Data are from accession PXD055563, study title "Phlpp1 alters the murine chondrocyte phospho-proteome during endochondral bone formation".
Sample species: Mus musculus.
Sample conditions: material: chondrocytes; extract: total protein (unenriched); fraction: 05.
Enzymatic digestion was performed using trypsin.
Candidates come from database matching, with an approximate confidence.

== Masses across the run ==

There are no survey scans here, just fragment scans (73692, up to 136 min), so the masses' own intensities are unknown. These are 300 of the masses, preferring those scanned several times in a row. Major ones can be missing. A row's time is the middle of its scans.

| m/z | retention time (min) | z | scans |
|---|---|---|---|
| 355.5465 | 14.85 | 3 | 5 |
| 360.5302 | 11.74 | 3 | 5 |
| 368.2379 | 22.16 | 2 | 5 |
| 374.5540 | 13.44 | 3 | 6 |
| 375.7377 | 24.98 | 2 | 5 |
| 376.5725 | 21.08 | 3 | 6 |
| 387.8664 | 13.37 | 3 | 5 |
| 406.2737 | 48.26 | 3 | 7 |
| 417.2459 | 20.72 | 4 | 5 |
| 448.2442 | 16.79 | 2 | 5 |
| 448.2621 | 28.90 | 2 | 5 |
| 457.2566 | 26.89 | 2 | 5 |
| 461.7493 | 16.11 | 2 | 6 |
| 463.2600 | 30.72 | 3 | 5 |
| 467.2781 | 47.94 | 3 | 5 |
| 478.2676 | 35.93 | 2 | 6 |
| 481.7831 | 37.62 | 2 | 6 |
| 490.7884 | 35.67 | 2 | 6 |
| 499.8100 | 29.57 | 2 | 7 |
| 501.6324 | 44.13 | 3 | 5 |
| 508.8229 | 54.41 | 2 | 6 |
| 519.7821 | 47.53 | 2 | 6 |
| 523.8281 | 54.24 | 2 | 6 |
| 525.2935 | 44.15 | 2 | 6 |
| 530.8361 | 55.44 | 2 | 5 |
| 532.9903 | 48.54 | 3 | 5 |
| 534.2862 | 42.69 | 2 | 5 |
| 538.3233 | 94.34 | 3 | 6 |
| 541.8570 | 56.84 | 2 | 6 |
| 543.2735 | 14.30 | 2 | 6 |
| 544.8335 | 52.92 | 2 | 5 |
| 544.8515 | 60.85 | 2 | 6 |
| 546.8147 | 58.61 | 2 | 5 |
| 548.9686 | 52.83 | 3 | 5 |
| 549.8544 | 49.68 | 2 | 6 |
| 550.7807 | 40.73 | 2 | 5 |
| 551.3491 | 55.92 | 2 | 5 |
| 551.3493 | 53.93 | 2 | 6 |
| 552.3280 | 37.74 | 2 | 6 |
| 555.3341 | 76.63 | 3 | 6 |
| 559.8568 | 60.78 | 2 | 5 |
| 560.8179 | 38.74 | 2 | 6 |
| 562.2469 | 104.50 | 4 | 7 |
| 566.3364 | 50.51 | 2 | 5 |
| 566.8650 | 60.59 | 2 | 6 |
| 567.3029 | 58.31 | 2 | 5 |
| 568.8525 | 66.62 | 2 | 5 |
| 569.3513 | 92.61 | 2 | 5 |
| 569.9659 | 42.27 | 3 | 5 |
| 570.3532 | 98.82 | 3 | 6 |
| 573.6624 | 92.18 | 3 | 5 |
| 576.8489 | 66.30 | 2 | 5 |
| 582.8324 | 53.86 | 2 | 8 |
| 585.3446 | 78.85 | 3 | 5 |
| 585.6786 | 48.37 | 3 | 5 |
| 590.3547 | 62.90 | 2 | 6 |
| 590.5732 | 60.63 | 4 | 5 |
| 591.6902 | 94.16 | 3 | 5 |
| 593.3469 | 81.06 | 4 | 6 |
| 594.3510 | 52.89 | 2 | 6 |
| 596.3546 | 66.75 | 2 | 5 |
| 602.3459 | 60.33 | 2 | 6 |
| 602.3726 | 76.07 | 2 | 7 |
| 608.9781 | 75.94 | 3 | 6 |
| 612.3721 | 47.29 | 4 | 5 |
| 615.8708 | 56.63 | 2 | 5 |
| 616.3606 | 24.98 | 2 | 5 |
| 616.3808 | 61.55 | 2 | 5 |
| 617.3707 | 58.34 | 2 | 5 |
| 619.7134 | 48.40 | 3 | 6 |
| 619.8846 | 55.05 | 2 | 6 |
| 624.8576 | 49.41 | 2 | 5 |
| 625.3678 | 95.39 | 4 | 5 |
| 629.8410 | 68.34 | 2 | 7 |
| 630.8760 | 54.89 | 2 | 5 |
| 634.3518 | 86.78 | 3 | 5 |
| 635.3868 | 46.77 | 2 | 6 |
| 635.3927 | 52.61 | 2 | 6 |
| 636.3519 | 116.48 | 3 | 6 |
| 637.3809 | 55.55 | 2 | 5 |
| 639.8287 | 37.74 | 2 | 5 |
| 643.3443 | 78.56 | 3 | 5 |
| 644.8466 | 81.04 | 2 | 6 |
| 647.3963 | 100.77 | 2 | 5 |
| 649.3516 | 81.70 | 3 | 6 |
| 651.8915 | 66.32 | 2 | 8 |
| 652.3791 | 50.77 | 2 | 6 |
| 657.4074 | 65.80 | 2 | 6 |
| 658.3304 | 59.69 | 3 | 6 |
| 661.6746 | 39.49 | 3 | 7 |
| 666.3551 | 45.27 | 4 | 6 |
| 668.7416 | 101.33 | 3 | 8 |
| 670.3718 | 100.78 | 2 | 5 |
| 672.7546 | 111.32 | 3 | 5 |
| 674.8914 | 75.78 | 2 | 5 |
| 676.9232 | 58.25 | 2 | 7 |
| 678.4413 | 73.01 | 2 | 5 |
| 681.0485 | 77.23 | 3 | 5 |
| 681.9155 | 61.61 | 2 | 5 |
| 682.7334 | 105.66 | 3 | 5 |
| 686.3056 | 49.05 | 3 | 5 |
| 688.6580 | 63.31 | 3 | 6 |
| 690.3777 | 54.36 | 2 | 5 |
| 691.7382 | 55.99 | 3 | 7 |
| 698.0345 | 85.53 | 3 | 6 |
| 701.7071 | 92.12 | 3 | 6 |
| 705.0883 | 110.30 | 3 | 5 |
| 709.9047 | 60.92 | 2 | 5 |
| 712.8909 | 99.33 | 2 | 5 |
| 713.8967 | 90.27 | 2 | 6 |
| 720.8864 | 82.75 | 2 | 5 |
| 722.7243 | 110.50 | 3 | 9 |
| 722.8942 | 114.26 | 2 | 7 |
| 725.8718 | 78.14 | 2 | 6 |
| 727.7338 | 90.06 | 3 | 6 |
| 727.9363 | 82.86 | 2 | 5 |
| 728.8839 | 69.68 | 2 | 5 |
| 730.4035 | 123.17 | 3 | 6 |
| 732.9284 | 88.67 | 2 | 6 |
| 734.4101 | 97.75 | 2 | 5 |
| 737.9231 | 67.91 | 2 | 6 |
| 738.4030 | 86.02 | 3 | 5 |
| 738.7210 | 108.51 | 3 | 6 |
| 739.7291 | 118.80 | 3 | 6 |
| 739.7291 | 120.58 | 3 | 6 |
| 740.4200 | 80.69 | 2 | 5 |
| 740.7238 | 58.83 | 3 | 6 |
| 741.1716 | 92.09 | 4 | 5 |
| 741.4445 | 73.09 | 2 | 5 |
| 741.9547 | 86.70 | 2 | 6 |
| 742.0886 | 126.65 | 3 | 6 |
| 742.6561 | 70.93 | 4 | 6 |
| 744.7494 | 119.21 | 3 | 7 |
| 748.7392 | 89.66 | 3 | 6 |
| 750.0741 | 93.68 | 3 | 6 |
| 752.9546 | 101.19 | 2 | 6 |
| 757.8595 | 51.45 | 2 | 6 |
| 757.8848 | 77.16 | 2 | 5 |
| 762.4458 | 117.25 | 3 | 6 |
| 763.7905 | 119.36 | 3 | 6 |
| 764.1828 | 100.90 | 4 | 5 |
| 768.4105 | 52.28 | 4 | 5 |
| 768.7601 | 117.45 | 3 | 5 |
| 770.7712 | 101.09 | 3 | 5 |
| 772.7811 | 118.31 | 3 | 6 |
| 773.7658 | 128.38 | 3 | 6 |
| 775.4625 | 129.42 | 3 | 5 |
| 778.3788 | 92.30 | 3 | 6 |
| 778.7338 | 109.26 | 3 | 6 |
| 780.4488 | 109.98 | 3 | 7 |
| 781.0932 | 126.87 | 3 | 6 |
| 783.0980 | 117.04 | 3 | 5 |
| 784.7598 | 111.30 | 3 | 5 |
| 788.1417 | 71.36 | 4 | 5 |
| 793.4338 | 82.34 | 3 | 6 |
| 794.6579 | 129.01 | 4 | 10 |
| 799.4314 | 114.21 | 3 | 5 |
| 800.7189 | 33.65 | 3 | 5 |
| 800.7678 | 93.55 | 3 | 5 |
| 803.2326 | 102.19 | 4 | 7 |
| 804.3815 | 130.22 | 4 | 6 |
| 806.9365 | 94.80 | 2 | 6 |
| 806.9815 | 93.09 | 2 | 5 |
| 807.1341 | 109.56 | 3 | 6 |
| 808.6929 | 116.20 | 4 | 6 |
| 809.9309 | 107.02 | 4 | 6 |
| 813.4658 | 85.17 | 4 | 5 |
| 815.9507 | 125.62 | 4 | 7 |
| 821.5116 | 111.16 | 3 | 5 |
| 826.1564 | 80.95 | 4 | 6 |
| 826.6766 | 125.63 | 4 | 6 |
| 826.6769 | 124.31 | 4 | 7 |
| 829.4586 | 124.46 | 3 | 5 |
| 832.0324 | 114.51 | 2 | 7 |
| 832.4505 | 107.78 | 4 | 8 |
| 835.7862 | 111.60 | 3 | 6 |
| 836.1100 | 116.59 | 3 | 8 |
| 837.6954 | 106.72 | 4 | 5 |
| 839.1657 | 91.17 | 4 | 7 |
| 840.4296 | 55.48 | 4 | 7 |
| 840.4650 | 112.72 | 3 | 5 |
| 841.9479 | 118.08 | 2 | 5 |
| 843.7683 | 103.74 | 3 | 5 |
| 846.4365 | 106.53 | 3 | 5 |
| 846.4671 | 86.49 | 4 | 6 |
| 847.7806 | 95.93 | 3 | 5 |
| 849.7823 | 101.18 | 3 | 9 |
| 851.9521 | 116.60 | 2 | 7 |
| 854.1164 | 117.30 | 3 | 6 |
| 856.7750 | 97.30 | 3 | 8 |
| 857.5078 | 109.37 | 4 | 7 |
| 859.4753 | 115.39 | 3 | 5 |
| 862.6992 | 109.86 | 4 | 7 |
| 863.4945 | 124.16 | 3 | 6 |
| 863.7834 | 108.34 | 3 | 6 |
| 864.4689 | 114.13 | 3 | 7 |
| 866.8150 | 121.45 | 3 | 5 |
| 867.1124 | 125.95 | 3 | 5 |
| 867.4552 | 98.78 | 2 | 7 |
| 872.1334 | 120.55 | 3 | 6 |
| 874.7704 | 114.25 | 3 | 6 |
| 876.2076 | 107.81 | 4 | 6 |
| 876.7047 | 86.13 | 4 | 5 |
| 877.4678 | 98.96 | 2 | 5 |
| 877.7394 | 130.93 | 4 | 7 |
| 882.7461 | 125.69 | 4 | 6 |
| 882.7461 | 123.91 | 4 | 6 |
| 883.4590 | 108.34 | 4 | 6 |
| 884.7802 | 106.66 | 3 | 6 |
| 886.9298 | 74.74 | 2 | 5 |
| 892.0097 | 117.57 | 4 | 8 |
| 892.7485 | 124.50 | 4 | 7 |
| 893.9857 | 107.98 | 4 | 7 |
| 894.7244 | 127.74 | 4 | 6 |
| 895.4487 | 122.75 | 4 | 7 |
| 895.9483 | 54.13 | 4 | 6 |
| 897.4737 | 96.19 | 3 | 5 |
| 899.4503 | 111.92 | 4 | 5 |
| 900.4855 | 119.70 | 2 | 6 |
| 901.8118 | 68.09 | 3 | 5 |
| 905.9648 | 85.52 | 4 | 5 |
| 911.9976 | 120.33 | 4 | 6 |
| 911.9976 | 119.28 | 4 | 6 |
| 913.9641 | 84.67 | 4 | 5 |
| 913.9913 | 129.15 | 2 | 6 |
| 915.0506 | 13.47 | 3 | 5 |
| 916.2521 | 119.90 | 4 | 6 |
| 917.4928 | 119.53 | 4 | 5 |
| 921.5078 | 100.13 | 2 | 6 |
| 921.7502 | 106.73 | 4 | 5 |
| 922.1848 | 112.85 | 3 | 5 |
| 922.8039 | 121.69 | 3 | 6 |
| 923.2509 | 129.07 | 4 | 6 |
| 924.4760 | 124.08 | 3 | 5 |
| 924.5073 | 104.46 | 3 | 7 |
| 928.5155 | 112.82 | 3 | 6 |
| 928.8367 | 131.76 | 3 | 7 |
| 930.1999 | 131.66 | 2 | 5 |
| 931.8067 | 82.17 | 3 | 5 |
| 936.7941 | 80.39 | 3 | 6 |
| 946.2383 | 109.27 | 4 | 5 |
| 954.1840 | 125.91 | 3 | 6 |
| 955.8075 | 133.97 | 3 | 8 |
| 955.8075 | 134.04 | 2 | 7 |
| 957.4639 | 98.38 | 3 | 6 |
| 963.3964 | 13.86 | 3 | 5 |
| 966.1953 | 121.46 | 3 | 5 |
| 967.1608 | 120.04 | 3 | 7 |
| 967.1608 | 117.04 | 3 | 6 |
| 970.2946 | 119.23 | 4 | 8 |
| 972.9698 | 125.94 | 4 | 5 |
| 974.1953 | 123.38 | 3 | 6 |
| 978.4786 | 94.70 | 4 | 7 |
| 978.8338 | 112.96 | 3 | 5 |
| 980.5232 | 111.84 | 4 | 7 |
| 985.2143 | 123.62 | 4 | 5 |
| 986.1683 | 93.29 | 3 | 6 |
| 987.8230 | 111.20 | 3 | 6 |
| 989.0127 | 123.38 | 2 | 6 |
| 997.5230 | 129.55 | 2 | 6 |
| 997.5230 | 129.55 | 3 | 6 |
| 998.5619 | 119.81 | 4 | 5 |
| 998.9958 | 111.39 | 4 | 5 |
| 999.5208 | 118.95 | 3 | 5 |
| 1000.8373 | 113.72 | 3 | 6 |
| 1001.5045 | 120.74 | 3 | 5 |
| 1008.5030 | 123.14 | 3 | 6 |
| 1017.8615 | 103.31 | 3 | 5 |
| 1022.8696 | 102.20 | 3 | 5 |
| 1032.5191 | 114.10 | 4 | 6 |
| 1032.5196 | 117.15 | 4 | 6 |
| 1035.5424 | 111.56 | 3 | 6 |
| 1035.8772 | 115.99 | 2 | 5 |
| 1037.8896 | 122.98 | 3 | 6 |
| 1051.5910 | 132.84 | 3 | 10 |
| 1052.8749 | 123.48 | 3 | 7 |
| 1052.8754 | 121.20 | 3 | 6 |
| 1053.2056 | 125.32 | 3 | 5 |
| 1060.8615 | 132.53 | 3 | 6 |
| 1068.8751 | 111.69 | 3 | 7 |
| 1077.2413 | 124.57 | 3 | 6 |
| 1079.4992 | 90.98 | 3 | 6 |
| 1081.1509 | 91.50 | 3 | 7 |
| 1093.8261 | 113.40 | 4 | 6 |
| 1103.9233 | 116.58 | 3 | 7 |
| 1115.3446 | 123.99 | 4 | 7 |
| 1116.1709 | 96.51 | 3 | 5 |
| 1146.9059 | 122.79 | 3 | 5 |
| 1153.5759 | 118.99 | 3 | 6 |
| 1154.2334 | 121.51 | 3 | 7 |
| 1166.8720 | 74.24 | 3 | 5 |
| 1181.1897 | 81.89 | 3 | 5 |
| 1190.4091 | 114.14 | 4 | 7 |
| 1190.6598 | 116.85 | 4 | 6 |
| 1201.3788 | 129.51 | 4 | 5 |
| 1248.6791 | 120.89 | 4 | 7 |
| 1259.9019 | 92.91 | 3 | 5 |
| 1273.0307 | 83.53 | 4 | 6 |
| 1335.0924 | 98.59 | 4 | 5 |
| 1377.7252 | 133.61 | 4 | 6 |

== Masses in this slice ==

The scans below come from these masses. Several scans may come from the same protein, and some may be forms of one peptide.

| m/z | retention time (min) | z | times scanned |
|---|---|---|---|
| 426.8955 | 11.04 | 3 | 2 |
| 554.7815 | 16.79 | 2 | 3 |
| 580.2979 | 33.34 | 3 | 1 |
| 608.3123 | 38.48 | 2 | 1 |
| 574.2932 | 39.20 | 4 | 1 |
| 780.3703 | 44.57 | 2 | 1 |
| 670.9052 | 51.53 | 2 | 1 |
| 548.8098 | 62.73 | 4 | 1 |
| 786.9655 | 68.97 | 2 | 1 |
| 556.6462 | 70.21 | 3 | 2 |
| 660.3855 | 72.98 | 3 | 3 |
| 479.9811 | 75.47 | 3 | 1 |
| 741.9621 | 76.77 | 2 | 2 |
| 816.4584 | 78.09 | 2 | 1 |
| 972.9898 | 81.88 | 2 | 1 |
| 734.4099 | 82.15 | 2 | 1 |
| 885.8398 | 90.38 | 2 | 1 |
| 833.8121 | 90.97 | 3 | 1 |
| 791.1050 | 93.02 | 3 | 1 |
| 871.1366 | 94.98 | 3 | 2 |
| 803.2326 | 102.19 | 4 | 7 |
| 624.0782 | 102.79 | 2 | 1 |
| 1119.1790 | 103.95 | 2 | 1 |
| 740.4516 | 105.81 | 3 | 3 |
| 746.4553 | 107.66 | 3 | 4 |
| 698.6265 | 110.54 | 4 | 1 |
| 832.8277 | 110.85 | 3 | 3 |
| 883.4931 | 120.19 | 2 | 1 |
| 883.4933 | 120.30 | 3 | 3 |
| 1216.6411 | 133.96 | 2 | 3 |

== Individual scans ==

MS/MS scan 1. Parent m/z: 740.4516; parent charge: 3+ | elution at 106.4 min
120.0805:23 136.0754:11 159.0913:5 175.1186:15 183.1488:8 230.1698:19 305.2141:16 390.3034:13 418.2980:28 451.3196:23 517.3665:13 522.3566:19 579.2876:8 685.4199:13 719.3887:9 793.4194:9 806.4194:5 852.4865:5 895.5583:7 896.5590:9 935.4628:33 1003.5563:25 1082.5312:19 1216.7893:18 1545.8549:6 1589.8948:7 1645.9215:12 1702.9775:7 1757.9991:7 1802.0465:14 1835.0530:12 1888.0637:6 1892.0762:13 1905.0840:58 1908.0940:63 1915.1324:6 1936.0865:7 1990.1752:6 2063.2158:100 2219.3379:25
Peak assignments:
175.1186,y(1)
579.2876,y(4)
793.4194,y(6)
1003.5563,y(8)
1589.8948,y(11)
1702.9775,y(12)
1802.0465,y(13)
418.2980,b(1)
517.3665,b(2)
1216.7893,b(6)
390.3034,a(1)
2219.3379,prec
120.0805,immonium F
305.2141,intact tag
Suggested sequence: (+304.21)-LVIN(-17.03)GK(+304.21)PITIFQER
Confidence in the match: 70%

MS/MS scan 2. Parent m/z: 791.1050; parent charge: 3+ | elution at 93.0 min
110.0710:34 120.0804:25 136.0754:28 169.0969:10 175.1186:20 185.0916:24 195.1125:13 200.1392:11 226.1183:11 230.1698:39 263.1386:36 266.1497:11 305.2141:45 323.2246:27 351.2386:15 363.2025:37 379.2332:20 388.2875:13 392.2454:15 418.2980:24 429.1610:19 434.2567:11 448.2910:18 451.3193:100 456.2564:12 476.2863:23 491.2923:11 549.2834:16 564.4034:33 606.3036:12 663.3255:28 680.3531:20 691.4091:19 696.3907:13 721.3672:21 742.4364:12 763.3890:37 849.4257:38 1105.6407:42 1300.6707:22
Peak assignments:
451.3193,y(1)
564.4034,y(2)
1105.6407,y(7)
742.4364,y(11)++
434.2567,b(1)
549.2834,b(2)
606.3036,b(3)
663.3255,b(4)
266.1497,internal PPA
363.2025,internal PPPA
379.2332,internal PPAL
429.1610,internal PSED
476.2863,internal PPPAL
305.2141,intact tag
Suggested sequence: (+304.21)-EDGGQPPPALPSEDLLK(+304.21)
Confidence in the match: 99%

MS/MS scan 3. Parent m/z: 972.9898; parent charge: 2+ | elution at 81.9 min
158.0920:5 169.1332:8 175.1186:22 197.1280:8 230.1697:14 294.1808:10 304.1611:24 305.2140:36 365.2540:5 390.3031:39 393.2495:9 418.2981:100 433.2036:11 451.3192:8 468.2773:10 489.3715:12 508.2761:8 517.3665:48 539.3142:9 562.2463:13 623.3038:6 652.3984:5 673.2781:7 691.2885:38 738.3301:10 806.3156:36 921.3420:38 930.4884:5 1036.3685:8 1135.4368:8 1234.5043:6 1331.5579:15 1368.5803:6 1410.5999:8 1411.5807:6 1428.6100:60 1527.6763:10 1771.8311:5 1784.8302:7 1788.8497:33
Peak assignments:
175.1186,y(1)
304.1611,y(2)
433.2036,y(3)
562.2463,y(4)
691.2885,y(5)
806.3156,y(6)
921.3420,y(7)
1036.3685,y(8)
1135.4368,y(9)
1234.5043,y(10)
1331.5579,y(11)
1428.6100,y(12)
1527.6763,y(13)
418.2981,b(1)
517.3665,b(2)
158.0920,y(1)-NH3
673.2781,y(5)-H2O
1410.5999,y(12)-H2O
1411.5807,y(12)-NH3
390.3031,a(1)
489.3715,a(2)
169.1332,internal VP-CO
197.1280,internal VP
294.1808,internal VPP
393.2495,internal VPPV
508.2761,internal PPVVD
623.3038,internal PPVVDD
305.2140,intact tag
Suggested sequence: (+304.21)-LVPPVVDDDEEEER
Confidence in the match: 99%

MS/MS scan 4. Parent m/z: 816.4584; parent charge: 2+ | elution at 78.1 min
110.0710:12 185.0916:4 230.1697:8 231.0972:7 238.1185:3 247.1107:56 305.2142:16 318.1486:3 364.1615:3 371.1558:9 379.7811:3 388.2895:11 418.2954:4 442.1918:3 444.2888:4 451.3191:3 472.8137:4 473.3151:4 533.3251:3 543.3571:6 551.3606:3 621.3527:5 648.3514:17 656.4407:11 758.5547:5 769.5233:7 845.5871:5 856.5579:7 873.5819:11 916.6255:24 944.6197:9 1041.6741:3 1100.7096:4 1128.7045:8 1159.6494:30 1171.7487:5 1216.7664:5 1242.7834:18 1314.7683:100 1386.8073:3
Peak assignments:
247.1107,y(2)
318.1486,y(3)
873.5819,b(5)
944.6197,b(6)
472.8137,b(6)++
1041.6741,b(7)
1128.7045,b(8)
1314.7683,b(10)
543.3571,b(2)-NH3
656.4407,b(3)-NH3
769.5233,b(4)-NH3
856.5579,b(5)-NH3
845.5871,a(5)
916.6255,a(6)
1100.7096,a(8)
185.0916,internal PS
371.1558,internal PSAD
442.1918,internal PSADA
305.2142,intact tag
473.3151,b(6)++ M+1
Suggested sequence: (+304.21)-RVIISAPSADAPM
Confidence in the match: 99%

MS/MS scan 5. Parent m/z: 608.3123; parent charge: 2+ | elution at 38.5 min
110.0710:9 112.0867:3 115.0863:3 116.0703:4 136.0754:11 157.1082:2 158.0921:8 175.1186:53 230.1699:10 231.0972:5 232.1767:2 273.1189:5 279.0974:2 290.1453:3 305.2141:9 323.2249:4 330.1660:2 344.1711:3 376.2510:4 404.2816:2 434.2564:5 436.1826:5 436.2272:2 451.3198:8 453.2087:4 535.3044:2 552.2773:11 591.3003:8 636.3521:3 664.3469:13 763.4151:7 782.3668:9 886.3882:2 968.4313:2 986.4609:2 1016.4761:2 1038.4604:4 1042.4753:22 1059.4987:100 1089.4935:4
Peak assignments:
175.1186,y(1)
290.1453,y(2)
453.2087,y(3)
552.2773,y(4)
782.3668,y(6)
434.2564,b(1)
535.3044,b(2)
664.3469,b(3)
763.4151,b(4)
157.1082,y(1)-H2O
158.0921,y(1)-NH3
273.1189,y(2)-NH3
436.1826,y(3)-NH3
636.3521,a(3)
330.1660,internal TEV
112.0867,immonium R-NH3
136.0754,immonium Y
305.2141,intact tag
Suggested sequence: (+304.21)-ETEVYDR
Confidence in the match: 99%

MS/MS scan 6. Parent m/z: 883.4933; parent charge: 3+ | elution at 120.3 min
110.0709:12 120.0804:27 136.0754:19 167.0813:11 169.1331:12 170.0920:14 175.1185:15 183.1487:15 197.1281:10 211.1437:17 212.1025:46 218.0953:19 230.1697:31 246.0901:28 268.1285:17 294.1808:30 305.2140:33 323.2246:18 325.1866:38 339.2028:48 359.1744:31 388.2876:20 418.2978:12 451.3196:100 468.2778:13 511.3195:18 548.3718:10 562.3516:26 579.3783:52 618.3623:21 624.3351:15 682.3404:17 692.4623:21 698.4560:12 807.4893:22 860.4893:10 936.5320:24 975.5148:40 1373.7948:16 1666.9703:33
Peak assignments:
451.3196,y(1)
579.3783,y(2)
692.4623,y(3)
807.4893,y(4)
936.5320,y(5)
1373.7948,y(9)
1666.9703,y(12)
246.0901,b(2)
359.1744,b(3)
562.3516,y(2)-NH3
218.0953,a(2)
294.1808,internal PPV
325.1866,internal PNL
339.2028,internal PLQ
618.3623,internal PPVPNL
624.3351,internal PSTPLQ
682.3404,internal PNLLED
305.2140,intact tag
Suggested sequence: NMLPSTPLQPPVPNLLEDIQK(+304.21)
Confidence in the match: 90%

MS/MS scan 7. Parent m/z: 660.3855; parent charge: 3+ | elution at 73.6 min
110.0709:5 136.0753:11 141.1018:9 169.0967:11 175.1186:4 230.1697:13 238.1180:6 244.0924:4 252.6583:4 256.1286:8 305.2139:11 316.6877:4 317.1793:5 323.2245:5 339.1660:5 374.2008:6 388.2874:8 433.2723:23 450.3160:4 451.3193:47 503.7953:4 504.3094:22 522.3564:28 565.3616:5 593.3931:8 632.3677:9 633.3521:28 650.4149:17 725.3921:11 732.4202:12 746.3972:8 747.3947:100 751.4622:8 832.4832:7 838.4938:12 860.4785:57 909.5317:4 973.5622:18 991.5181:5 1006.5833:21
Peak assignments:
451.3193,y(1)
522.3564,y(2)
593.3931,y(3)
650.4149,y(4)
751.4622,y(5)
838.4938,y(6)
909.5317,y(7)
1006.5833,y(8)
503.7953,y(8)++
433.2723,b(2)
504.3094,b(3)
632.3677,b(4)
747.3947,b(5)
860.4785,b(6)
973.5622,b(7)
832.4832,a(6)
141.1018,internal PA-CO
169.0967,internal PA
238.1180,internal PAS-H2O
244.0924,internal QN(+0.98)
256.1286,internal PAS
305.2139,intact tag
Suggested sequence: (+304.21)-GAAQN(+0.98)IIPASTGAAK(+304.21)
Confidence in the match: 90%
Close rivals: (+304.21)-GAAQ(+0.98)NIIPASTGAAK(+304.21) (prob. 10%)
The fragments leave the site open.

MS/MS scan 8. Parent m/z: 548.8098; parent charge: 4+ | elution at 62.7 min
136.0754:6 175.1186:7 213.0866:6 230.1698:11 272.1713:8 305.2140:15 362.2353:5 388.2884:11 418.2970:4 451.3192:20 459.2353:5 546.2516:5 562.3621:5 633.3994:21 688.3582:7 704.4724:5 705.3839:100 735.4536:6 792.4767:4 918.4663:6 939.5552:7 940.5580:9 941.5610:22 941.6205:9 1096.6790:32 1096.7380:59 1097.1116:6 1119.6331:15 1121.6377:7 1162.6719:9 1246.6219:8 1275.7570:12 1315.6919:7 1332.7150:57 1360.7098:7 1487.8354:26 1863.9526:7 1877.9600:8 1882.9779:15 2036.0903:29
Peak assignments:
175.1186,y(1)
272.1713,y(2)
704.4724,y(3)
1162.6719,y(7)
1275.7570,y(8)
1487.8354,y(10)
705.3839,b(3)
459.2353,b(5)++
1246.6219,b(8)
688.3582,b(3)-NH3
562.3621,a(2)
305.2140,intact tag
Suggested sequence: (+304.21)-REDPDLSELEK(+304.21)PR
Confidence in the match: 99%

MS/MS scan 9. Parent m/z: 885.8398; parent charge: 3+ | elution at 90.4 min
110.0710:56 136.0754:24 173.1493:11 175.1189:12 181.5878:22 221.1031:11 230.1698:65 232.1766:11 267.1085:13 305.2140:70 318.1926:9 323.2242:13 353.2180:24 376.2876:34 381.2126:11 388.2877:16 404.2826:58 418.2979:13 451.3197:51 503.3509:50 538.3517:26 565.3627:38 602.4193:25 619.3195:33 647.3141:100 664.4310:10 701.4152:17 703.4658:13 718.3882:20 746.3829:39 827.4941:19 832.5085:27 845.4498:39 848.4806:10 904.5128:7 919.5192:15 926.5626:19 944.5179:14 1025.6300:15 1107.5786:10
Peak assignments:
451.3197,y(1)
538.3517,y(2)
701.4152,y(3)
848.4806,y(4)
919.5192,y(5)
718.3882,y(13)+++
404.2826,b(1)
503.3509,b(2)
602.4193,b(3)
703.4658,b(4)
832.5085,b(5)
904.5128,b(11)++
376.2876,a(1)
136.0754,immonium Y
305.2140,intact tag
Suggested sequence: (+304.21)-VVVTEVK(+304.21)EEDAFYSK(+304.21)
Confidence in the match: 99%

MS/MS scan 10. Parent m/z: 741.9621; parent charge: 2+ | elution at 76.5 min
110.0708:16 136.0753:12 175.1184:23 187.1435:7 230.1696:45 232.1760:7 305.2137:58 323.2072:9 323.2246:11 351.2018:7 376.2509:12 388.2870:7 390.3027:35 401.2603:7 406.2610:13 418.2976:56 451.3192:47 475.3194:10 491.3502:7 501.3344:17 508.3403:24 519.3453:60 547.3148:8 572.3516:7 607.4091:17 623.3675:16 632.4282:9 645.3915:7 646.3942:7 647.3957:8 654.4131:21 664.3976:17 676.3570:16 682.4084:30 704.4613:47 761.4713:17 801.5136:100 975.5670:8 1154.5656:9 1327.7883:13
Peak assignments:
451.3192,y(1)
607.4091,y(3)
704.4613,y(4)
801.5136,y(5)
401.2603,y(5)++
418.2976,b(1)
519.3453,b(2)
682.4084,b(3)
501.3344,b(2)-H2O
664.3976,b(3)-H2O
390.3027,a(1)
491.3502,a(2)
654.4131,a(3)
351.2018,internal PPGV
136.0753,immonium Y
305.2137,intact tag
Suggested sequence: (+304.21)-ITYPPGVK(+304.21)
Confidence in the match: 98%

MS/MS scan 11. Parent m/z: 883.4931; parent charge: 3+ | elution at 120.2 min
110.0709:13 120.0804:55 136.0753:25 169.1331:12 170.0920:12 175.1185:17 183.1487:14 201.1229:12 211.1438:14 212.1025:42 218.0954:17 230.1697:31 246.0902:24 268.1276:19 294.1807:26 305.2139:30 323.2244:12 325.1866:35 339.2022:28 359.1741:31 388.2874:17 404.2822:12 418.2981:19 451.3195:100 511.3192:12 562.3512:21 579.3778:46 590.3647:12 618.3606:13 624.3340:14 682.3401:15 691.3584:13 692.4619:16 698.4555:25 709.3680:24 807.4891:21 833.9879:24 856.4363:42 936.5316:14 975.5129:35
Same precursor as scan 6 and at about the same time. Recurring here: scan 6's b(2), b(3), y(1), y(2), y(3), y(4) and y(5).
Peak assignments:
451.3195,y(1)
579.3778,y(2)
692.4619,y(3)
807.4891,y(4)
936.5316,y(5)
833.9879,y(12)++
246.0902,b(2)
359.1741,b(3)
562.3512,y(2)-NH3
218.0954,a(2)
294.1807,internal PPV
325.1866,internal PNL
339.2022,internal PLQ
618.3606,internal PPVPNL
624.3340,internal PSTPLQ
682.3401,internal PNLLED
305.2139,intact tag
Suggested sequence: NMLPSTPLQPPVPNLLEDIQK(+304.21)
Confidence in the match: 90%

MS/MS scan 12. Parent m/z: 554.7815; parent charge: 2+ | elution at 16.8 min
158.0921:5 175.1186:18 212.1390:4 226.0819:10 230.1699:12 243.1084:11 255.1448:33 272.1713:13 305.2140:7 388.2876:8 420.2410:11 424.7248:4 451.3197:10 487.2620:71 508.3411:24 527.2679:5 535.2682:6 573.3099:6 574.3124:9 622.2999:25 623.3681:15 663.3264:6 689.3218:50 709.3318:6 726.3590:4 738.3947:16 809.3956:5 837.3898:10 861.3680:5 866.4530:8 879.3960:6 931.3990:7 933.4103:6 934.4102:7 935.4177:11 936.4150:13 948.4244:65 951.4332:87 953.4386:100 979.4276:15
Peak assignments:
175.1186,y(1)
272.1713,y(2)
487.2620,y(4)
689.3218,y(6)
420.2410,b(1)
622.2999,b(3)
709.3318,b(4)
837.3898,b(5)
158.0921,y(1)-NH3
255.1448,y(2)-NH3
809.3956,a(5)
305.2140,intact tag
Suggested sequence: (+304.21)-DSDSQPR
Confidence in the match: 99%

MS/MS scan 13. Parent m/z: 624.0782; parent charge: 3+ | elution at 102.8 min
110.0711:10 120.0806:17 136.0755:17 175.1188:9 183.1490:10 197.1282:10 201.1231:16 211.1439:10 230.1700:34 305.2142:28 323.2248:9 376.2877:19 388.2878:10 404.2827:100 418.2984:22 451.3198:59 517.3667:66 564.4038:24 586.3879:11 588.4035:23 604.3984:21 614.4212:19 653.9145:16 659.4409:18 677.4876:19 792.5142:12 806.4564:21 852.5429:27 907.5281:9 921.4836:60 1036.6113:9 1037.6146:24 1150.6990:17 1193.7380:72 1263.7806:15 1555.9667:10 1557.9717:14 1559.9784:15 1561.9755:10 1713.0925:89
Peak assignments:
451.3198,y(1)
564.4038,y(2)
677.4876,y(3)
792.5142,y(4)
852.5429,b(2)
1193.7380,b(5)
653.9145,b(6)++
305.2142,intact tag
Suggested sequence: (+304.21)-K(+304.21)DLLDLIK(+304.21)
Confidence in the match: 70%
Close rivals: (+304.21)-K(+304.21)DLLDIIK(+304.21) (prob. 30%)
These differ only by I and L, which have the same mass.

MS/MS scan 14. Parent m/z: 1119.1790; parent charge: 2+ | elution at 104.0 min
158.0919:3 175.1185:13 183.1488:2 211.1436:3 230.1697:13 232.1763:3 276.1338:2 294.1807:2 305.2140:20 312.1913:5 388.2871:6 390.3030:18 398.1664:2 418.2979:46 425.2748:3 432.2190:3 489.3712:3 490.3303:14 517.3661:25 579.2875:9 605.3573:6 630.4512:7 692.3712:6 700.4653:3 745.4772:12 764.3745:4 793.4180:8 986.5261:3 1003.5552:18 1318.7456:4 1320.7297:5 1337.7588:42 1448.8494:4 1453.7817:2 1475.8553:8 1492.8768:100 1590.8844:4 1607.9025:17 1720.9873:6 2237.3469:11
Peak assignments:
175.1185,y(1)
432.2190,y(3)
579.2875,y(4)
692.3712,y(5)
793.4180,y(6)
1003.5552,y(8)
1492.8768,y(10)
1607.9025,y(11)
1720.9873,y(12)
418.2979,b(1)
517.3661,b(2)
630.4512,b(3)
745.4772,b(4)
158.0919,y(1)-NH3
986.5261,y(8)-NH3
1475.8553,y(10)-NH3
1590.8844,y(11)-NH3
390.3030,a(1)
489.3712,a(2)
2237.3469,prec
183.1488,internal PI-CO
211.1436,internal PI
276.1338,internal FQ
294.1807,internal PIT-H2O
312.1913,internal PIT
425.2748,internal PITI
490.3303,internal GK(+304.21)
605.3573,internal N(+0.98)GK(+304.21)
700.4653,internal GK(+304.21)PI
305.2140,intact tag
Suggested sequence: (+304.21)-LVIN(+0.98)GK(+304.21)PITIFQER
Confidence in the match: 99%

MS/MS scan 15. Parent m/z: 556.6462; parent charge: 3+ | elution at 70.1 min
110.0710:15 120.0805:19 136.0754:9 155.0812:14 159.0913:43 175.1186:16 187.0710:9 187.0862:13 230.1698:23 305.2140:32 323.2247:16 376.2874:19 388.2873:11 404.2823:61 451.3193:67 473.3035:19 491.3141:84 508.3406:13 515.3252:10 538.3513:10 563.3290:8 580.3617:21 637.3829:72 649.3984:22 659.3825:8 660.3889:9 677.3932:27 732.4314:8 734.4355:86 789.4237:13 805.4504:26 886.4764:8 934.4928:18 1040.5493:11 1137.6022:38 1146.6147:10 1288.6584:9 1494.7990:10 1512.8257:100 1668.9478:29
Peak assignments:
451.3193,y(1)
580.3617,y(2)
637.3829,y(3)
734.4355,y(4)
404.2823,b(1)
491.3141,b(2)
677.3932,b(3)
805.4504,b(4)
934.4928,b(5)
473.3035,b(2)-H2O
659.3825,b(3)-H2O
376.2874,a(1)
649.3984,a(3)
155.0812,internal PG
187.0710,internal GE
159.0913,immonium W
305.2140,intact tag
Suggested sequence: (+304.21)-VSWQEPGEK(+304.21)
Confidence in the match: 99%

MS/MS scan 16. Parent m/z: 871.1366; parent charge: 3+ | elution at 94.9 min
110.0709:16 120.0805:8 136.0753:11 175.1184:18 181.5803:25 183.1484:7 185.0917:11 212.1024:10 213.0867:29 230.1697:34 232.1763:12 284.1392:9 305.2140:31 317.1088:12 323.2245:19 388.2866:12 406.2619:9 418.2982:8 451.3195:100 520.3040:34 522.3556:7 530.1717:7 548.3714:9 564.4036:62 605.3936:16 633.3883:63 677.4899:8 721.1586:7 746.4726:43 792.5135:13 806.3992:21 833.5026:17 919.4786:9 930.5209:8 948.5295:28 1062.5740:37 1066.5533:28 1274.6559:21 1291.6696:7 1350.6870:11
Peak assignments:
451.3195,y(1)
564.4036,y(2)
677.4899,y(3)
792.5135,y(4)
520.3040,b(2)
633.3883,b(3)
746.4726,b(4)
833.5026,b(5)
948.5295,b(6)
1062.5740,b(7)
1274.6559,b(9)
930.5209,b(6)-H2O
605.3936,a(3)
185.0917,internal PD-CO
212.1024,internal NP
213.0867,internal PD
317.1088,internal SDN
305.2140,intact tag
Suggested sequence: (+304.21)-SQILSDNPDISDETDIIK(+304.21)
Confidence in the match: 99%

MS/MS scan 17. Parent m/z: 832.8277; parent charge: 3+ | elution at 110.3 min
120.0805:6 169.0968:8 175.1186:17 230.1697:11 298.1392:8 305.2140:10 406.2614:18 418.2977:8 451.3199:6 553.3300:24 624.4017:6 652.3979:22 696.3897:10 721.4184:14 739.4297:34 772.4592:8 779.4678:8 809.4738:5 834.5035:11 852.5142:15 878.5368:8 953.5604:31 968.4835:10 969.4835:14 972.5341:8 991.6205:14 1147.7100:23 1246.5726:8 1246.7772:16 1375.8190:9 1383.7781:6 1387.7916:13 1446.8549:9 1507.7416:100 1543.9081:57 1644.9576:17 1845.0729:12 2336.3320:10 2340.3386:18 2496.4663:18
Peak assignments:
175.1186,y(1)
779.4678,y(4)
878.5368,y(5)
991.6205,y(6)
1147.7100,y(8)
1246.7772,y(9)
1375.8190,y(10)
1446.8549,y(11)
1543.9081,y(12)
772.4592,y(12)++
1644.9576,y(13)
1845.0729,y(15)
406.2614,b(1)
553.3300,b(2)
652.3979,b(3)
739.4297,b(4)
852.5142,b(5)
953.5604,b(6)
721.4184,b(4)-H2O
834.5035,b(5)-H2O
624.4017,a(3)
2496.4663,prec
169.0968,internal PA
298.1392,internal PAE
120.0805,immonium F
305.2140,intact tag
Suggested sequence: (+304.21)-TFVSITPAEVGVLVGK(+304.21)DR
Confidence in the match: 99%

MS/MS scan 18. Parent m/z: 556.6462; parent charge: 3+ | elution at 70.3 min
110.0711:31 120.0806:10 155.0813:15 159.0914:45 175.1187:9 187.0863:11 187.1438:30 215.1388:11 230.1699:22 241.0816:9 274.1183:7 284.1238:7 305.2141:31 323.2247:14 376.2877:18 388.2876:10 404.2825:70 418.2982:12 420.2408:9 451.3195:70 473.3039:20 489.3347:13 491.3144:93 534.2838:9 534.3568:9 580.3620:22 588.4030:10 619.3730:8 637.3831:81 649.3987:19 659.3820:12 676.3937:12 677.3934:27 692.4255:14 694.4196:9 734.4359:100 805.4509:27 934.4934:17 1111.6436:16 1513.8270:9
The same precursor as scan 15 and at about the same time. The peaks in common include scan 15's b(2), b(3), b(4), b(5), y(1), y(2), y(3) and y(4).
Peak assignments:
451.3195,y(1)
580.3620,y(2)
637.3831,y(3)
734.4359,y(4)
404.2825,b(1)
491.3144,b(2)
677.3934,b(3)
805.4509,b(4)
934.4934,b(5)
619.3730,y(3)-H2O
473.3039,b(2)-H2O
659.3820,b(3)-H2O
376.2877,a(1)
649.3987,a(3)
155.0813,internal PG
274.1183,internal SW
284.1238,internal EPG
159.0914,immonium W
305.2141,intact tag
Suggested sequence: (+304.21)-VSWQEPGEK(+304.21)
Confidence in the match: 99%

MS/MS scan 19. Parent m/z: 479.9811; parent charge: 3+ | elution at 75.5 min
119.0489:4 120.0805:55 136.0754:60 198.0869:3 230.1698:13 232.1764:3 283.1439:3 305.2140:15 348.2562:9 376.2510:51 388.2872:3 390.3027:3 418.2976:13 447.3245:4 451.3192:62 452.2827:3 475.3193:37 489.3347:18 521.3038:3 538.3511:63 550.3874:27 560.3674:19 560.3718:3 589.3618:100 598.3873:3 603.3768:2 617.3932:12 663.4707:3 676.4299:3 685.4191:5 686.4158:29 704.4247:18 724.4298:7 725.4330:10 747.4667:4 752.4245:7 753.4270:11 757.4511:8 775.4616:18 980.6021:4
Peak assignments:
451.3192,y(1)
550.3874,y(2)
663.4707,y(3)
418.2976,b(1)
489.3347,b(2)
560.3718,b(3)
617.3932,b(4)
704.4247,b(5)
775.4616,b(6)
686.4158,b(5)-H2O
757.4511,b(6)-H2O
390.3027,a(1)
676.4299,a(5)
747.4667,a(6)
305.2140,intact tag
Suggested sequence: (+304.21)-LAAGSAIVK(+304.21)
Confidence in the match: 99%

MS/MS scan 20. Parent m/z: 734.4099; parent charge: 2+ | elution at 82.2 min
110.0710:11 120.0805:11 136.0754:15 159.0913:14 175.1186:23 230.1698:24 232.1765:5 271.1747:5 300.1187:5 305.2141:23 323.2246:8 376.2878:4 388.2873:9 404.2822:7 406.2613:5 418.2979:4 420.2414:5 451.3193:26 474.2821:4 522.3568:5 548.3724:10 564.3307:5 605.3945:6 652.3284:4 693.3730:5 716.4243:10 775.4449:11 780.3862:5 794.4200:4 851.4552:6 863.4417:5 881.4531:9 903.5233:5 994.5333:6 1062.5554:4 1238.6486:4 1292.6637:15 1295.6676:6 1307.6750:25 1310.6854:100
Peak assignments:
175.1186,y(1)
474.2821,y(3)
775.4449,y(6)
1062.5554,y(9)
406.2613,b(1)
564.3307,b(3)
693.3730,b(4)
794.4200,b(5)
881.4531,b(6)
994.5333,b(7)
271.1747,y(2)-NH3
863.4417,b(6)-H2O
159.0913,immonium W
305.2141,intact tag
Suggested sequence: (+304.21)-TASETSLWLR
Confidence in the match: 99%

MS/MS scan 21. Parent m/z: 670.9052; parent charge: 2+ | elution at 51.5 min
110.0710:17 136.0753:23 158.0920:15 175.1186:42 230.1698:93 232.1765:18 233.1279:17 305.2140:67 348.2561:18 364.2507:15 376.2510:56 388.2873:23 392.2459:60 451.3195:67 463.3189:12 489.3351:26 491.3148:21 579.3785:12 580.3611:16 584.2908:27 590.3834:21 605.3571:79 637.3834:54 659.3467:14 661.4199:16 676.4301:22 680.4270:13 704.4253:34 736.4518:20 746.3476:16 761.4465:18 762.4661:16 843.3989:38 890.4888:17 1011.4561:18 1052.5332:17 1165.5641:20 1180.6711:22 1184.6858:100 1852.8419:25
Peak assignments:
451.3195,y(1)
580.3611,y(2)
637.3834,y(3)
736.4518,y(4)
392.2459,b(1)
491.3148,b(2)
605.3571,b(3)
704.4253,b(4)
761.4465,b(5)
890.4888,b(6)
364.2507,a(1)
463.3189,a(2)
676.4301,a(4)
305.2140,intact tag
Suggested sequence: (+304.21)-SVNVGEK(+304.21)
Confidence in the match: 98%

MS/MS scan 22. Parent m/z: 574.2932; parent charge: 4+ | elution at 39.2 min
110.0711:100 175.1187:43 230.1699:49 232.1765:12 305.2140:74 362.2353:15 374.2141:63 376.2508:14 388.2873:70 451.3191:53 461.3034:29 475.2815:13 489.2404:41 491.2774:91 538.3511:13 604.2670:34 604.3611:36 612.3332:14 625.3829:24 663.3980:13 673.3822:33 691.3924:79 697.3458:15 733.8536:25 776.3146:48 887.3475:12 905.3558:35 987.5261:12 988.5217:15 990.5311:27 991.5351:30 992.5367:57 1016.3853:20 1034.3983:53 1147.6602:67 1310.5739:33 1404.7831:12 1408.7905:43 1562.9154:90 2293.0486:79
Peak assignments:
175.1187,y(1)
374.2141,y(3)
489.2404,y(4)
604.2670,y(5)
776.3146,y(7)
905.3558,y(8)
1034.3983,y(9)
733.8536,y(10)++
376.2508,b(1)
491.2774,b(2)
604.3611,b(3)
691.3924,b(4)
887.3475,y(8)-H2O
1016.3853,y(9)-H2O
673.3822,b(4)-H2O
663.3980,a(4)
110.0711,immonium H
305.2140,intact tag
Suggested sequence: (+304.21)-ADLSHK(+304.21)EEGDDDQAR
Confidence in the match: 99%

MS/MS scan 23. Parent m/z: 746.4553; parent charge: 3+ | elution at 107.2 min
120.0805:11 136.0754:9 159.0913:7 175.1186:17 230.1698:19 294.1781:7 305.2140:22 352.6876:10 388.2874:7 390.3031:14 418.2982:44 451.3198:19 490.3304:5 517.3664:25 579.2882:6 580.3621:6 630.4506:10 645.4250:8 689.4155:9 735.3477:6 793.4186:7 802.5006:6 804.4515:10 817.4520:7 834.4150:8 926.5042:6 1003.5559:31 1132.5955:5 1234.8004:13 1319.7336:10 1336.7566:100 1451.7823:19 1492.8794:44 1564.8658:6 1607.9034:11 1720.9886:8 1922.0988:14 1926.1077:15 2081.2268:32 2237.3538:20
Same neutral mass as scan 14, at another charge, but 3 min later. Shared peaks include that scan's b(3), y(1), y(4), y(6), y(8), y(10), y(11) and y(12).
Peak assignments:
175.1186,y(1)
579.2882,y(4)
793.4186,y(6)
1003.5559,y(8)
1492.8794,y(10)
1607.9034,y(11)
804.4515,y(11)++
1720.9886,y(12)
418.2982,b(1)
517.3664,b(2)
630.4506,b(3)
802.5006,b(5)
1234.8004,b(6)
390.3031,a(1)
2237.3538,prec
490.3304,internal GK(+304.21)
120.0805,immonium F
305.2140,intact tag
Suggested sequence: (+304.21)-LVIN(+0.98)GK(+304.21)PITIFQER
Confidence in the match: 98%

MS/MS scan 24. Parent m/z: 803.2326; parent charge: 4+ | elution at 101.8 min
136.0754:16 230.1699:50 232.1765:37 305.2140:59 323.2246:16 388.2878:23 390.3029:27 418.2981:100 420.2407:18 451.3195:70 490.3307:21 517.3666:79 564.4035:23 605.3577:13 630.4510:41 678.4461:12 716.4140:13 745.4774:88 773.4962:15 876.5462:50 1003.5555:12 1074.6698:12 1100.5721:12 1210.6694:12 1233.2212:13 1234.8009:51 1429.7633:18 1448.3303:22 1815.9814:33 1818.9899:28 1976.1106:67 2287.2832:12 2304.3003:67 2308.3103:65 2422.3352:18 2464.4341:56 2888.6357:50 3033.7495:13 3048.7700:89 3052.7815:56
Relative to scan 23, this peptide measures about 972.56 Da heavier. The peaks in common include scan 23's b(1), b(2), b(3) and b(6). Shifted by that mass: scan 23's y(8) to 1976.1106 (y(14) here).
Peak assignments:
451.3195,y(1)
564.4035,y(2)
678.4461,y(3)
876.5462,y(5)
1976.1106,y(14)
1233.2212,y(16)++
418.2981,b(1)
517.3666,b(2)
630.4510,b(3)
745.4774,b(4)
1234.8009,b(6)
773.4962,b(9)++
390.3029,a(1)
490.3307,internal GK(+304.21)
605.3577,internal N(+0.98)GK(+304.21)
305.2140,intact tag
Suggested sequence: (+304.21)-LVIN(+0.98)GK(+304.21)PITIFQERDPTNIK(+304.21)
Confidence in the match: 99%

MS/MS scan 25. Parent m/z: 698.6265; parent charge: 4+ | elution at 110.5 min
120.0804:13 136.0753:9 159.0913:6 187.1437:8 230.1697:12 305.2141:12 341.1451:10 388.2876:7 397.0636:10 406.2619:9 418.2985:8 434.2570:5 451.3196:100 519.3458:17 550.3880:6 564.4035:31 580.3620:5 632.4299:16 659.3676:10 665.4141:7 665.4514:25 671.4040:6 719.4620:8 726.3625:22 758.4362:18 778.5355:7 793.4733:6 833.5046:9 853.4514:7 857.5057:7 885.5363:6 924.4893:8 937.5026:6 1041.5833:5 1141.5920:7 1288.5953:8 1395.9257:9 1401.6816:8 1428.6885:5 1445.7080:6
Peak assignments:
451.3196,y(1)
671.4040,y(3)
853.4514,b(4)
924.4893,b(5)
120.0804,immonium F
136.0753,immonium Y
159.0913,immonium W
305.2141,intact tag
Suggested sequence: (+304.21)-FTWNAPSPQFINGINQGYK(+304.21) selected as M+1
Confidence in the match: 55%

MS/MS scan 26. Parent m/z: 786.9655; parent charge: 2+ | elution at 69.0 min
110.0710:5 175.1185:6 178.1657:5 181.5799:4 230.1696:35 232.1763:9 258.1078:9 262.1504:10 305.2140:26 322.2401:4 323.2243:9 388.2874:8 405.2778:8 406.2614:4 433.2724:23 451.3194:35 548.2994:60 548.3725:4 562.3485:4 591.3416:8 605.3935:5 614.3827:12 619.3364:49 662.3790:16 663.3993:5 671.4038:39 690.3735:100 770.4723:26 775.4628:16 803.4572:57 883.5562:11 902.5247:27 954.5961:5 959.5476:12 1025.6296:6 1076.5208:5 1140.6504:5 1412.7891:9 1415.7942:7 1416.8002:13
Peak assignments:
451.3194,y(1)
614.3827,y(2)
671.4038,y(3)
770.4723,y(4)
883.5562,y(5)
954.5961,y(6)
1025.6296,y(7)
1140.6504,y(8)
433.2724,b(1)
548.2994,b(2)
619.3364,b(3)
690.3735,b(4)
803.4572,b(5)
902.5247,b(6)
959.5476,b(7)
405.2778,a(1)
591.3416,a(3)
662.3790,a(4)
775.4628,a(5)
258.1078,internal DAA
305.2140,intact tag
Suggested sequence: (+304.21)-QDAAIVGYK(+304.21)
Confidence in the match: 99%

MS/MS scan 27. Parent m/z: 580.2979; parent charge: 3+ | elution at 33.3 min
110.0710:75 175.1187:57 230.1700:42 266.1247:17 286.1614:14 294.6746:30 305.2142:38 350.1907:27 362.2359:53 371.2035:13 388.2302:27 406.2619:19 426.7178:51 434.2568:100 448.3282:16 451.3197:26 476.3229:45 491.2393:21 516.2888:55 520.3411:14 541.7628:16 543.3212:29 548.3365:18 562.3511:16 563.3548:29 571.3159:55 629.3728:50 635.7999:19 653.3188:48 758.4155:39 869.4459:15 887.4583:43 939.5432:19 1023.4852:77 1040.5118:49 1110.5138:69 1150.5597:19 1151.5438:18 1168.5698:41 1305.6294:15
Peak assignments:
175.1187,y(1)
388.2302,y(3)
516.2888,y(4)
629.3728,y(5)
758.4155,y(6)
887.4583,y(7)
1040.5118,y(8)
1168.5698,y(9)
1305.6294,y(10)
653.3188,y(10)++
434.2568,b(1)
571.3159,b(2)
286.1614,b(2)++
350.1907,b(3)++
426.7178,b(4)++
491.2393,b(5)++
1110.5138,b(6)
371.2035,y(3)-NH3
869.4459,y(7)-H2O
1023.4852,y(8)-NH3
1150.5597,y(9)-H2O
1151.5438,y(9)-NH3
406.2619,a(1)
543.3212,a(2)
266.1247,internal HQ
110.0710,immonium H
305.2142,intact tag
Suggested sequence: (+304.21)-EHQH(+15.99)EEIQNVR
Confidence in the match: 90%

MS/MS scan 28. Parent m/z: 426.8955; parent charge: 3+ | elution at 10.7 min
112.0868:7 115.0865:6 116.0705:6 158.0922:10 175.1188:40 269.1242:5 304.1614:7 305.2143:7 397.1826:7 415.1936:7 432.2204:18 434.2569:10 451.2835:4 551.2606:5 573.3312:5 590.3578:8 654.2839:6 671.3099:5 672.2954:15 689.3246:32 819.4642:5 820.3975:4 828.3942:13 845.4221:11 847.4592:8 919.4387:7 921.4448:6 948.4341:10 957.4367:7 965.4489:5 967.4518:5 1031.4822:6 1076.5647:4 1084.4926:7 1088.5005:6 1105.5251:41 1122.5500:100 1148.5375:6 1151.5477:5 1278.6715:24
Peak assignments:
175.1188,y(1)
304.1614,y(2)
432.2204,y(3)
689.3246,y(5)
845.4221,y(6)
434.2569,b(1)
590.3578,b(2)
847.4592,b(4)
158.0922,y(1)-NH3
415.1936,y(3)-NH3
671.3099,y(5)-H2O
672.2954,y(5)-NH3
828.3942,y(6)-NH3
573.3312,b(2)-NH3
819.4642,a(4)
1278.6715,prec
112.0868,immonium R-NH3
305.2143,intact tag
Suggested sequence: (+304.21)-ERQEQER
Confidence in the match: 99%

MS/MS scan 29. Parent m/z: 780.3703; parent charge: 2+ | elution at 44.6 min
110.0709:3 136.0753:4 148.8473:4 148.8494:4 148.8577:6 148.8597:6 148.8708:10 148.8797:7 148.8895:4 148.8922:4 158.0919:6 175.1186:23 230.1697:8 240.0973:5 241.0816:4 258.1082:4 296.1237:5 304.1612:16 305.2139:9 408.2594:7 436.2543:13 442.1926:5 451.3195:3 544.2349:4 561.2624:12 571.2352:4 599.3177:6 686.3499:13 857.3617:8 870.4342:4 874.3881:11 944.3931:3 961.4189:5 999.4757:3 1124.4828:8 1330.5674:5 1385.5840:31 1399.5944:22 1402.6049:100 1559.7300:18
Peak assignments:
175.1186,y(1)
304.1612,y(2)
561.2624,y(4)
874.3881,y(7)
961.4189,y(8)
1124.4828,y(9)
436.2543,b(1)
599.3177,b(2)
686.3499,b(3)
870.4342,b(5)
999.4757,b(6)
158.0919,y(1)-NH3
544.2349,y(4)-NH3
857.3617,y(7)-NH3
944.3931,y(8)-NH3
408.2594,a(1)
1559.7300,prec
442.1926,internal PSEQ
571.2352,internal PSEQE
136.0753,immonium Y
305.2139,intact tag
Suggested sequence: (+304.21)-MYSPSEQEER
Confidence in the match: 99%

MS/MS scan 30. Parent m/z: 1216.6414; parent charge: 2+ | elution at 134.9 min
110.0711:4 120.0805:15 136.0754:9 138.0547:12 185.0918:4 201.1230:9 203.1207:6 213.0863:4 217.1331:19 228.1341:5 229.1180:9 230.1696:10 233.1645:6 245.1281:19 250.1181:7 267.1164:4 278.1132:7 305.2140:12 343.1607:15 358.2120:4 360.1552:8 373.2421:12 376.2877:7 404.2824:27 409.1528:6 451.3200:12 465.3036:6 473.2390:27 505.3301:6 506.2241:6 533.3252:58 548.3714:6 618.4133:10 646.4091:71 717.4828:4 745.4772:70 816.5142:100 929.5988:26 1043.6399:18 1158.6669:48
Peak assignments:
404.2824,b(1)
533.3252,b(2)
646.4091,b(3)
745.4772,b(4)
816.5142,b(5)
929.5988,b(6)
1043.6399,b(7)
1158.6669,b(8)
376.2877,a(1)
505.3301,a(2)
618.4133,a(3)
717.4828,a(4)
185.0918,internal DP-CO
201.1230,internal ID-CO
213.0863,internal DP
217.1331,internal PF-CO
228.1341,internal IN
229.1180,internal ID
245.1281,internal PF
250.1181,internal NY-CO
278.1132,internal NY
343.1607,internal IND
358.2120,internal PFI
360.1552,internal DPF
409.1528,internal NYM
473.2390,internal DPFI
506.2241,internal DLNY
120.0805,immonium F
136.0754,immonium Y
305.2140,intact tag
Suggested sequence: (+304.21)-VEIVAINDPFIDLNYMVY
Confidence in the match: 90%

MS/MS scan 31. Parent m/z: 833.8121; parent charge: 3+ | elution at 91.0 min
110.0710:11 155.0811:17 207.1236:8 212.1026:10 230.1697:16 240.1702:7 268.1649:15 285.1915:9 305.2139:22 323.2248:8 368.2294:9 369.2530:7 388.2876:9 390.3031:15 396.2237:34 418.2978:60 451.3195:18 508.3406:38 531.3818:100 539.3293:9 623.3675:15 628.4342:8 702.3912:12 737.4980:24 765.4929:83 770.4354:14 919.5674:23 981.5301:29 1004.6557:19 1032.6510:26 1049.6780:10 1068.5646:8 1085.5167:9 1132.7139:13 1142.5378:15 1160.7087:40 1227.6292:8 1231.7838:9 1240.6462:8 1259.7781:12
Peak assignments:
451.3195,y(1)
508.3406,y(2)
623.3675,y(3)
770.4354,y(4)
981.5301,y(6)
1068.5646,y(7)
1240.6462,y(9)
418.2978,b(1)
531.3818,b(2)
628.4342,b(3)
765.4929,b(4)
919.5674,b(6)
1032.6510,b(7)
1160.7087,b(8)
1259.7781,b(9)
390.3031,a(1)
737.4980,a(4)
1004.6557,a(7)
1132.7139,a(8)
1231.7838,a(9)
155.0811,internal PG
212.1026,internal PN
268.1649,internal PGL
396.2237,internal PGLQ
110.0710,immonium H
305.2139,intact tag
Suggested sequence: (+304.21)-LLPHPGLQVATSPNFDGK(+304.21)
Confidence in the match: 99%

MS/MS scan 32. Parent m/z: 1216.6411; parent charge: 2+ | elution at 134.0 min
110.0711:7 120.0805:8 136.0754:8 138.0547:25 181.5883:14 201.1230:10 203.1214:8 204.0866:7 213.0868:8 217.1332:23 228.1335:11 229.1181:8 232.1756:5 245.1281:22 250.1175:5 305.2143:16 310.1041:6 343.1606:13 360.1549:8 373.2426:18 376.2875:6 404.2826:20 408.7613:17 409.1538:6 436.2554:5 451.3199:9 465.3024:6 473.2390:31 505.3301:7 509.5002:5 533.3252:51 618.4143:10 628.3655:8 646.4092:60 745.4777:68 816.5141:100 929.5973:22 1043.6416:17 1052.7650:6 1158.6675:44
The same precursor as scan 30. Recurring here: scan 30's b(1), b(2), b(3), b(4), b(5), b(6), b(7) and b(8).
Peak assignments:
404.2826,b(1)
533.3252,b(2)
646.4092,b(3)
745.4777,b(4)
816.5141,b(5)
929.5973,b(6)
1043.6416,b(7)
1158.6675,b(8)
376.2875,a(1)
505.3301,a(2)
618.4143,a(3)
201.1230,internal ID-CO
213.0868,internal DP
217.1332,internal PF-CO
228.1335,internal IN
229.1181,internal ID
245.1281,internal PF
343.1606,internal IND
360.1549,internal DPF
409.1538,internal NYM
473.2390,internal DPFI
120.0805,immonium F
136.0754,immonium Y
305.2143,intact tag
Suggested sequence: (+304.21)-VEIVAINDPFIDLNYMVY
Confidence in the match: 90%

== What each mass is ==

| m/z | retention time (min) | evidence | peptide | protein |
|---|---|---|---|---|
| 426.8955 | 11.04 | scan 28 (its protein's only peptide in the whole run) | (+304.21)-ERQEQER | Itsn1 (rests on one peptide) |
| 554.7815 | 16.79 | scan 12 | (+304.21)-DSDSQPR | Sdk2 |
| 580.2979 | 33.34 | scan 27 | (+304.21)-EHQH(+15.99)EEIQNVR | Atl3 |
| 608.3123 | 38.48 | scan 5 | (+304.21)-ETEVYDR | Akap9 |
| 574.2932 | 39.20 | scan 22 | (+304.21)-ADLSHK(+304.21)EEGDDDQAR | Wdhd1 |
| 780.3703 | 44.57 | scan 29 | (+304.21)-MYSPSEQEER | Akap9 |
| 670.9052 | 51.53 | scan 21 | (+304.21)-SVNVGEK(+304.21) | Wdhd1 |
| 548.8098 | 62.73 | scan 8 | (+304.21)-REDPDLSELEK(+304.21)PR | Pds5b |
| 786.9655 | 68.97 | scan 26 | (+304.21)-QDAAIVGYK(+304.21) | Pfn1 |
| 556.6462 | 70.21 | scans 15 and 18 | (+304.21)-VSWQEPGEK(+304.21) | Sdk2 |
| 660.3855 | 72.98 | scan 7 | (+304.21)-GAAQN(+0.98)IIPASTGAAK(+304.21) (site uncertain) | Gapdh |
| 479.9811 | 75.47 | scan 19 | (+304.21)-LAAGSAIVK(+304.21) | Pds5b |
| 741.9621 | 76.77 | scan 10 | (+304.21)-ITYPPGVK(+304.21) | Pds5b |
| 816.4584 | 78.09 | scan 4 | (+304.21)-RVIISAPSADAPM | Gapdh |
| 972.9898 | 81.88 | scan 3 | (+304.21)-LVPPVVDDDEEEER | Pds5b |
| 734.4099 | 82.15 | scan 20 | (+304.21)-TASETSLWLR | Sdk2 |
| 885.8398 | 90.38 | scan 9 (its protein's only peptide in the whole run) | (+304.21)-VVVTEVK(+304.21)EEDAFYSK(+304.21) | Nup50 (rests on one peptide) |
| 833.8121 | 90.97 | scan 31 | (+304.21)-LLPHPGLQVATSPNFDGK(+304.21) | Atl3 |
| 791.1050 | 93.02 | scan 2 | (+304.21)-EDGGQPPPALPSEDLLK(+304.21) | Akap9 |
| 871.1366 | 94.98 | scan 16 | (+304.21)-SQILSDNPDISDETDIIK(+304.21) | Wdhd1 |
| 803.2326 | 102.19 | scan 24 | (+304.21)-LVIN(+0.98)GK(+304.21)PITIFQERDPTNIK(+304.21) | Gapdh |
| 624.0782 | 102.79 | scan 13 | (+304.21)-K(+304.21)DLLDLIK(+304.21) (I or L uncertain) | Pds5b (or a close relative) |
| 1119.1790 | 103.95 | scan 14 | (+304.21)-LVIN(+0.98)GK(+304.21)PITIFQER | Gapdh |
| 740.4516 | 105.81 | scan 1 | (+304.21)-LVIN(-17.03)GK(+304.21)PITIFQER (uncertain) | Gapdh, if the peptide is right |
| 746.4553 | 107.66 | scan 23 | (+304.21)-LVIN(+0.98)GK(+304.21)PITIFQER | Gapdh |
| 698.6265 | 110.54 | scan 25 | (+304.21)-FTWNAPSPQFINGINQGYK(+304.21) selected as M+1 (uncertain) | Sdk2, if the peptide is right |
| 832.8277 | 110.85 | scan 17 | (+304.21)-TFVSITPAEVGVLVGK(+304.21)DR | Pfn1 |
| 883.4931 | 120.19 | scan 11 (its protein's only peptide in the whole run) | NMLPSTPLQPPVPNLLEDIQK(+304.21) | Sec24a (rests on one peptide) |
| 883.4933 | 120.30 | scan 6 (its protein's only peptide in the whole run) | NMLPSTPLQPPVPNLLEDIQK(+304.21) | Sec24a (rests on one peptide) |
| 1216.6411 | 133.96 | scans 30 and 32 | (+304.21)-VEIVAINDPFIDLNYMVY | Gapdh |

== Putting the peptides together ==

- Scans 2, 5 and 29: 3 peptides of A-kinase anchor protein 9 (Akap9, Q70FJ1). These scans cover residues 772-781, 2903-2909 and 3221-3237 of its 3797 residues.
- Scans 3, 8, 10, 13 and 19: 5 peptides of Sister chromatid cohesion protein PDS5 homolog B (Pds5b, Q4VA53). These scans cover residues 13-20, 507-514, 880-888, 1201-1213 and 1317-1330 of its 1446 residues. 1 of the peptides could also come from a close relative.
- Scans 4, 7, 14, 23, 24, 30 and 32: 5 peptides of Glyceraldehyde-3-phosphate dehydrogenase (Gapdh, P16858). These scans cover residues 26-43, 65-84, 116-128 and 199-213 of its 333 residues. Scan 1 may belong here too.
- Scans 12, 15, 18 and 20: 3 peptides of Protein sidekick-2 (Sdk2, Q6V4S5). These scans cover residues 917-925, 1111-1120 and 1247-1253 of its 2176 residues. Scan 25 may belong here too.
- Scans 16, 21 and 22: 3 peptides of WD repeat and HMG-box DNA-binding protein 1 (Wdhd1, P59328). These scans cover residues 50-56, 385-399 and 1020-1037 of its 1117 residues.
- Scans 17 and 26: 2 peptides of Profilin-1 (Pfn1, P62962). These scans cover residues 18-26 and 39-56 of its 140 residues.
- Scans 27 and 31: 2 peptides of Atlastin-3 (Atl3, Q91YH5). These scans cover residues 240-250 and 264-281 of its 541 residues.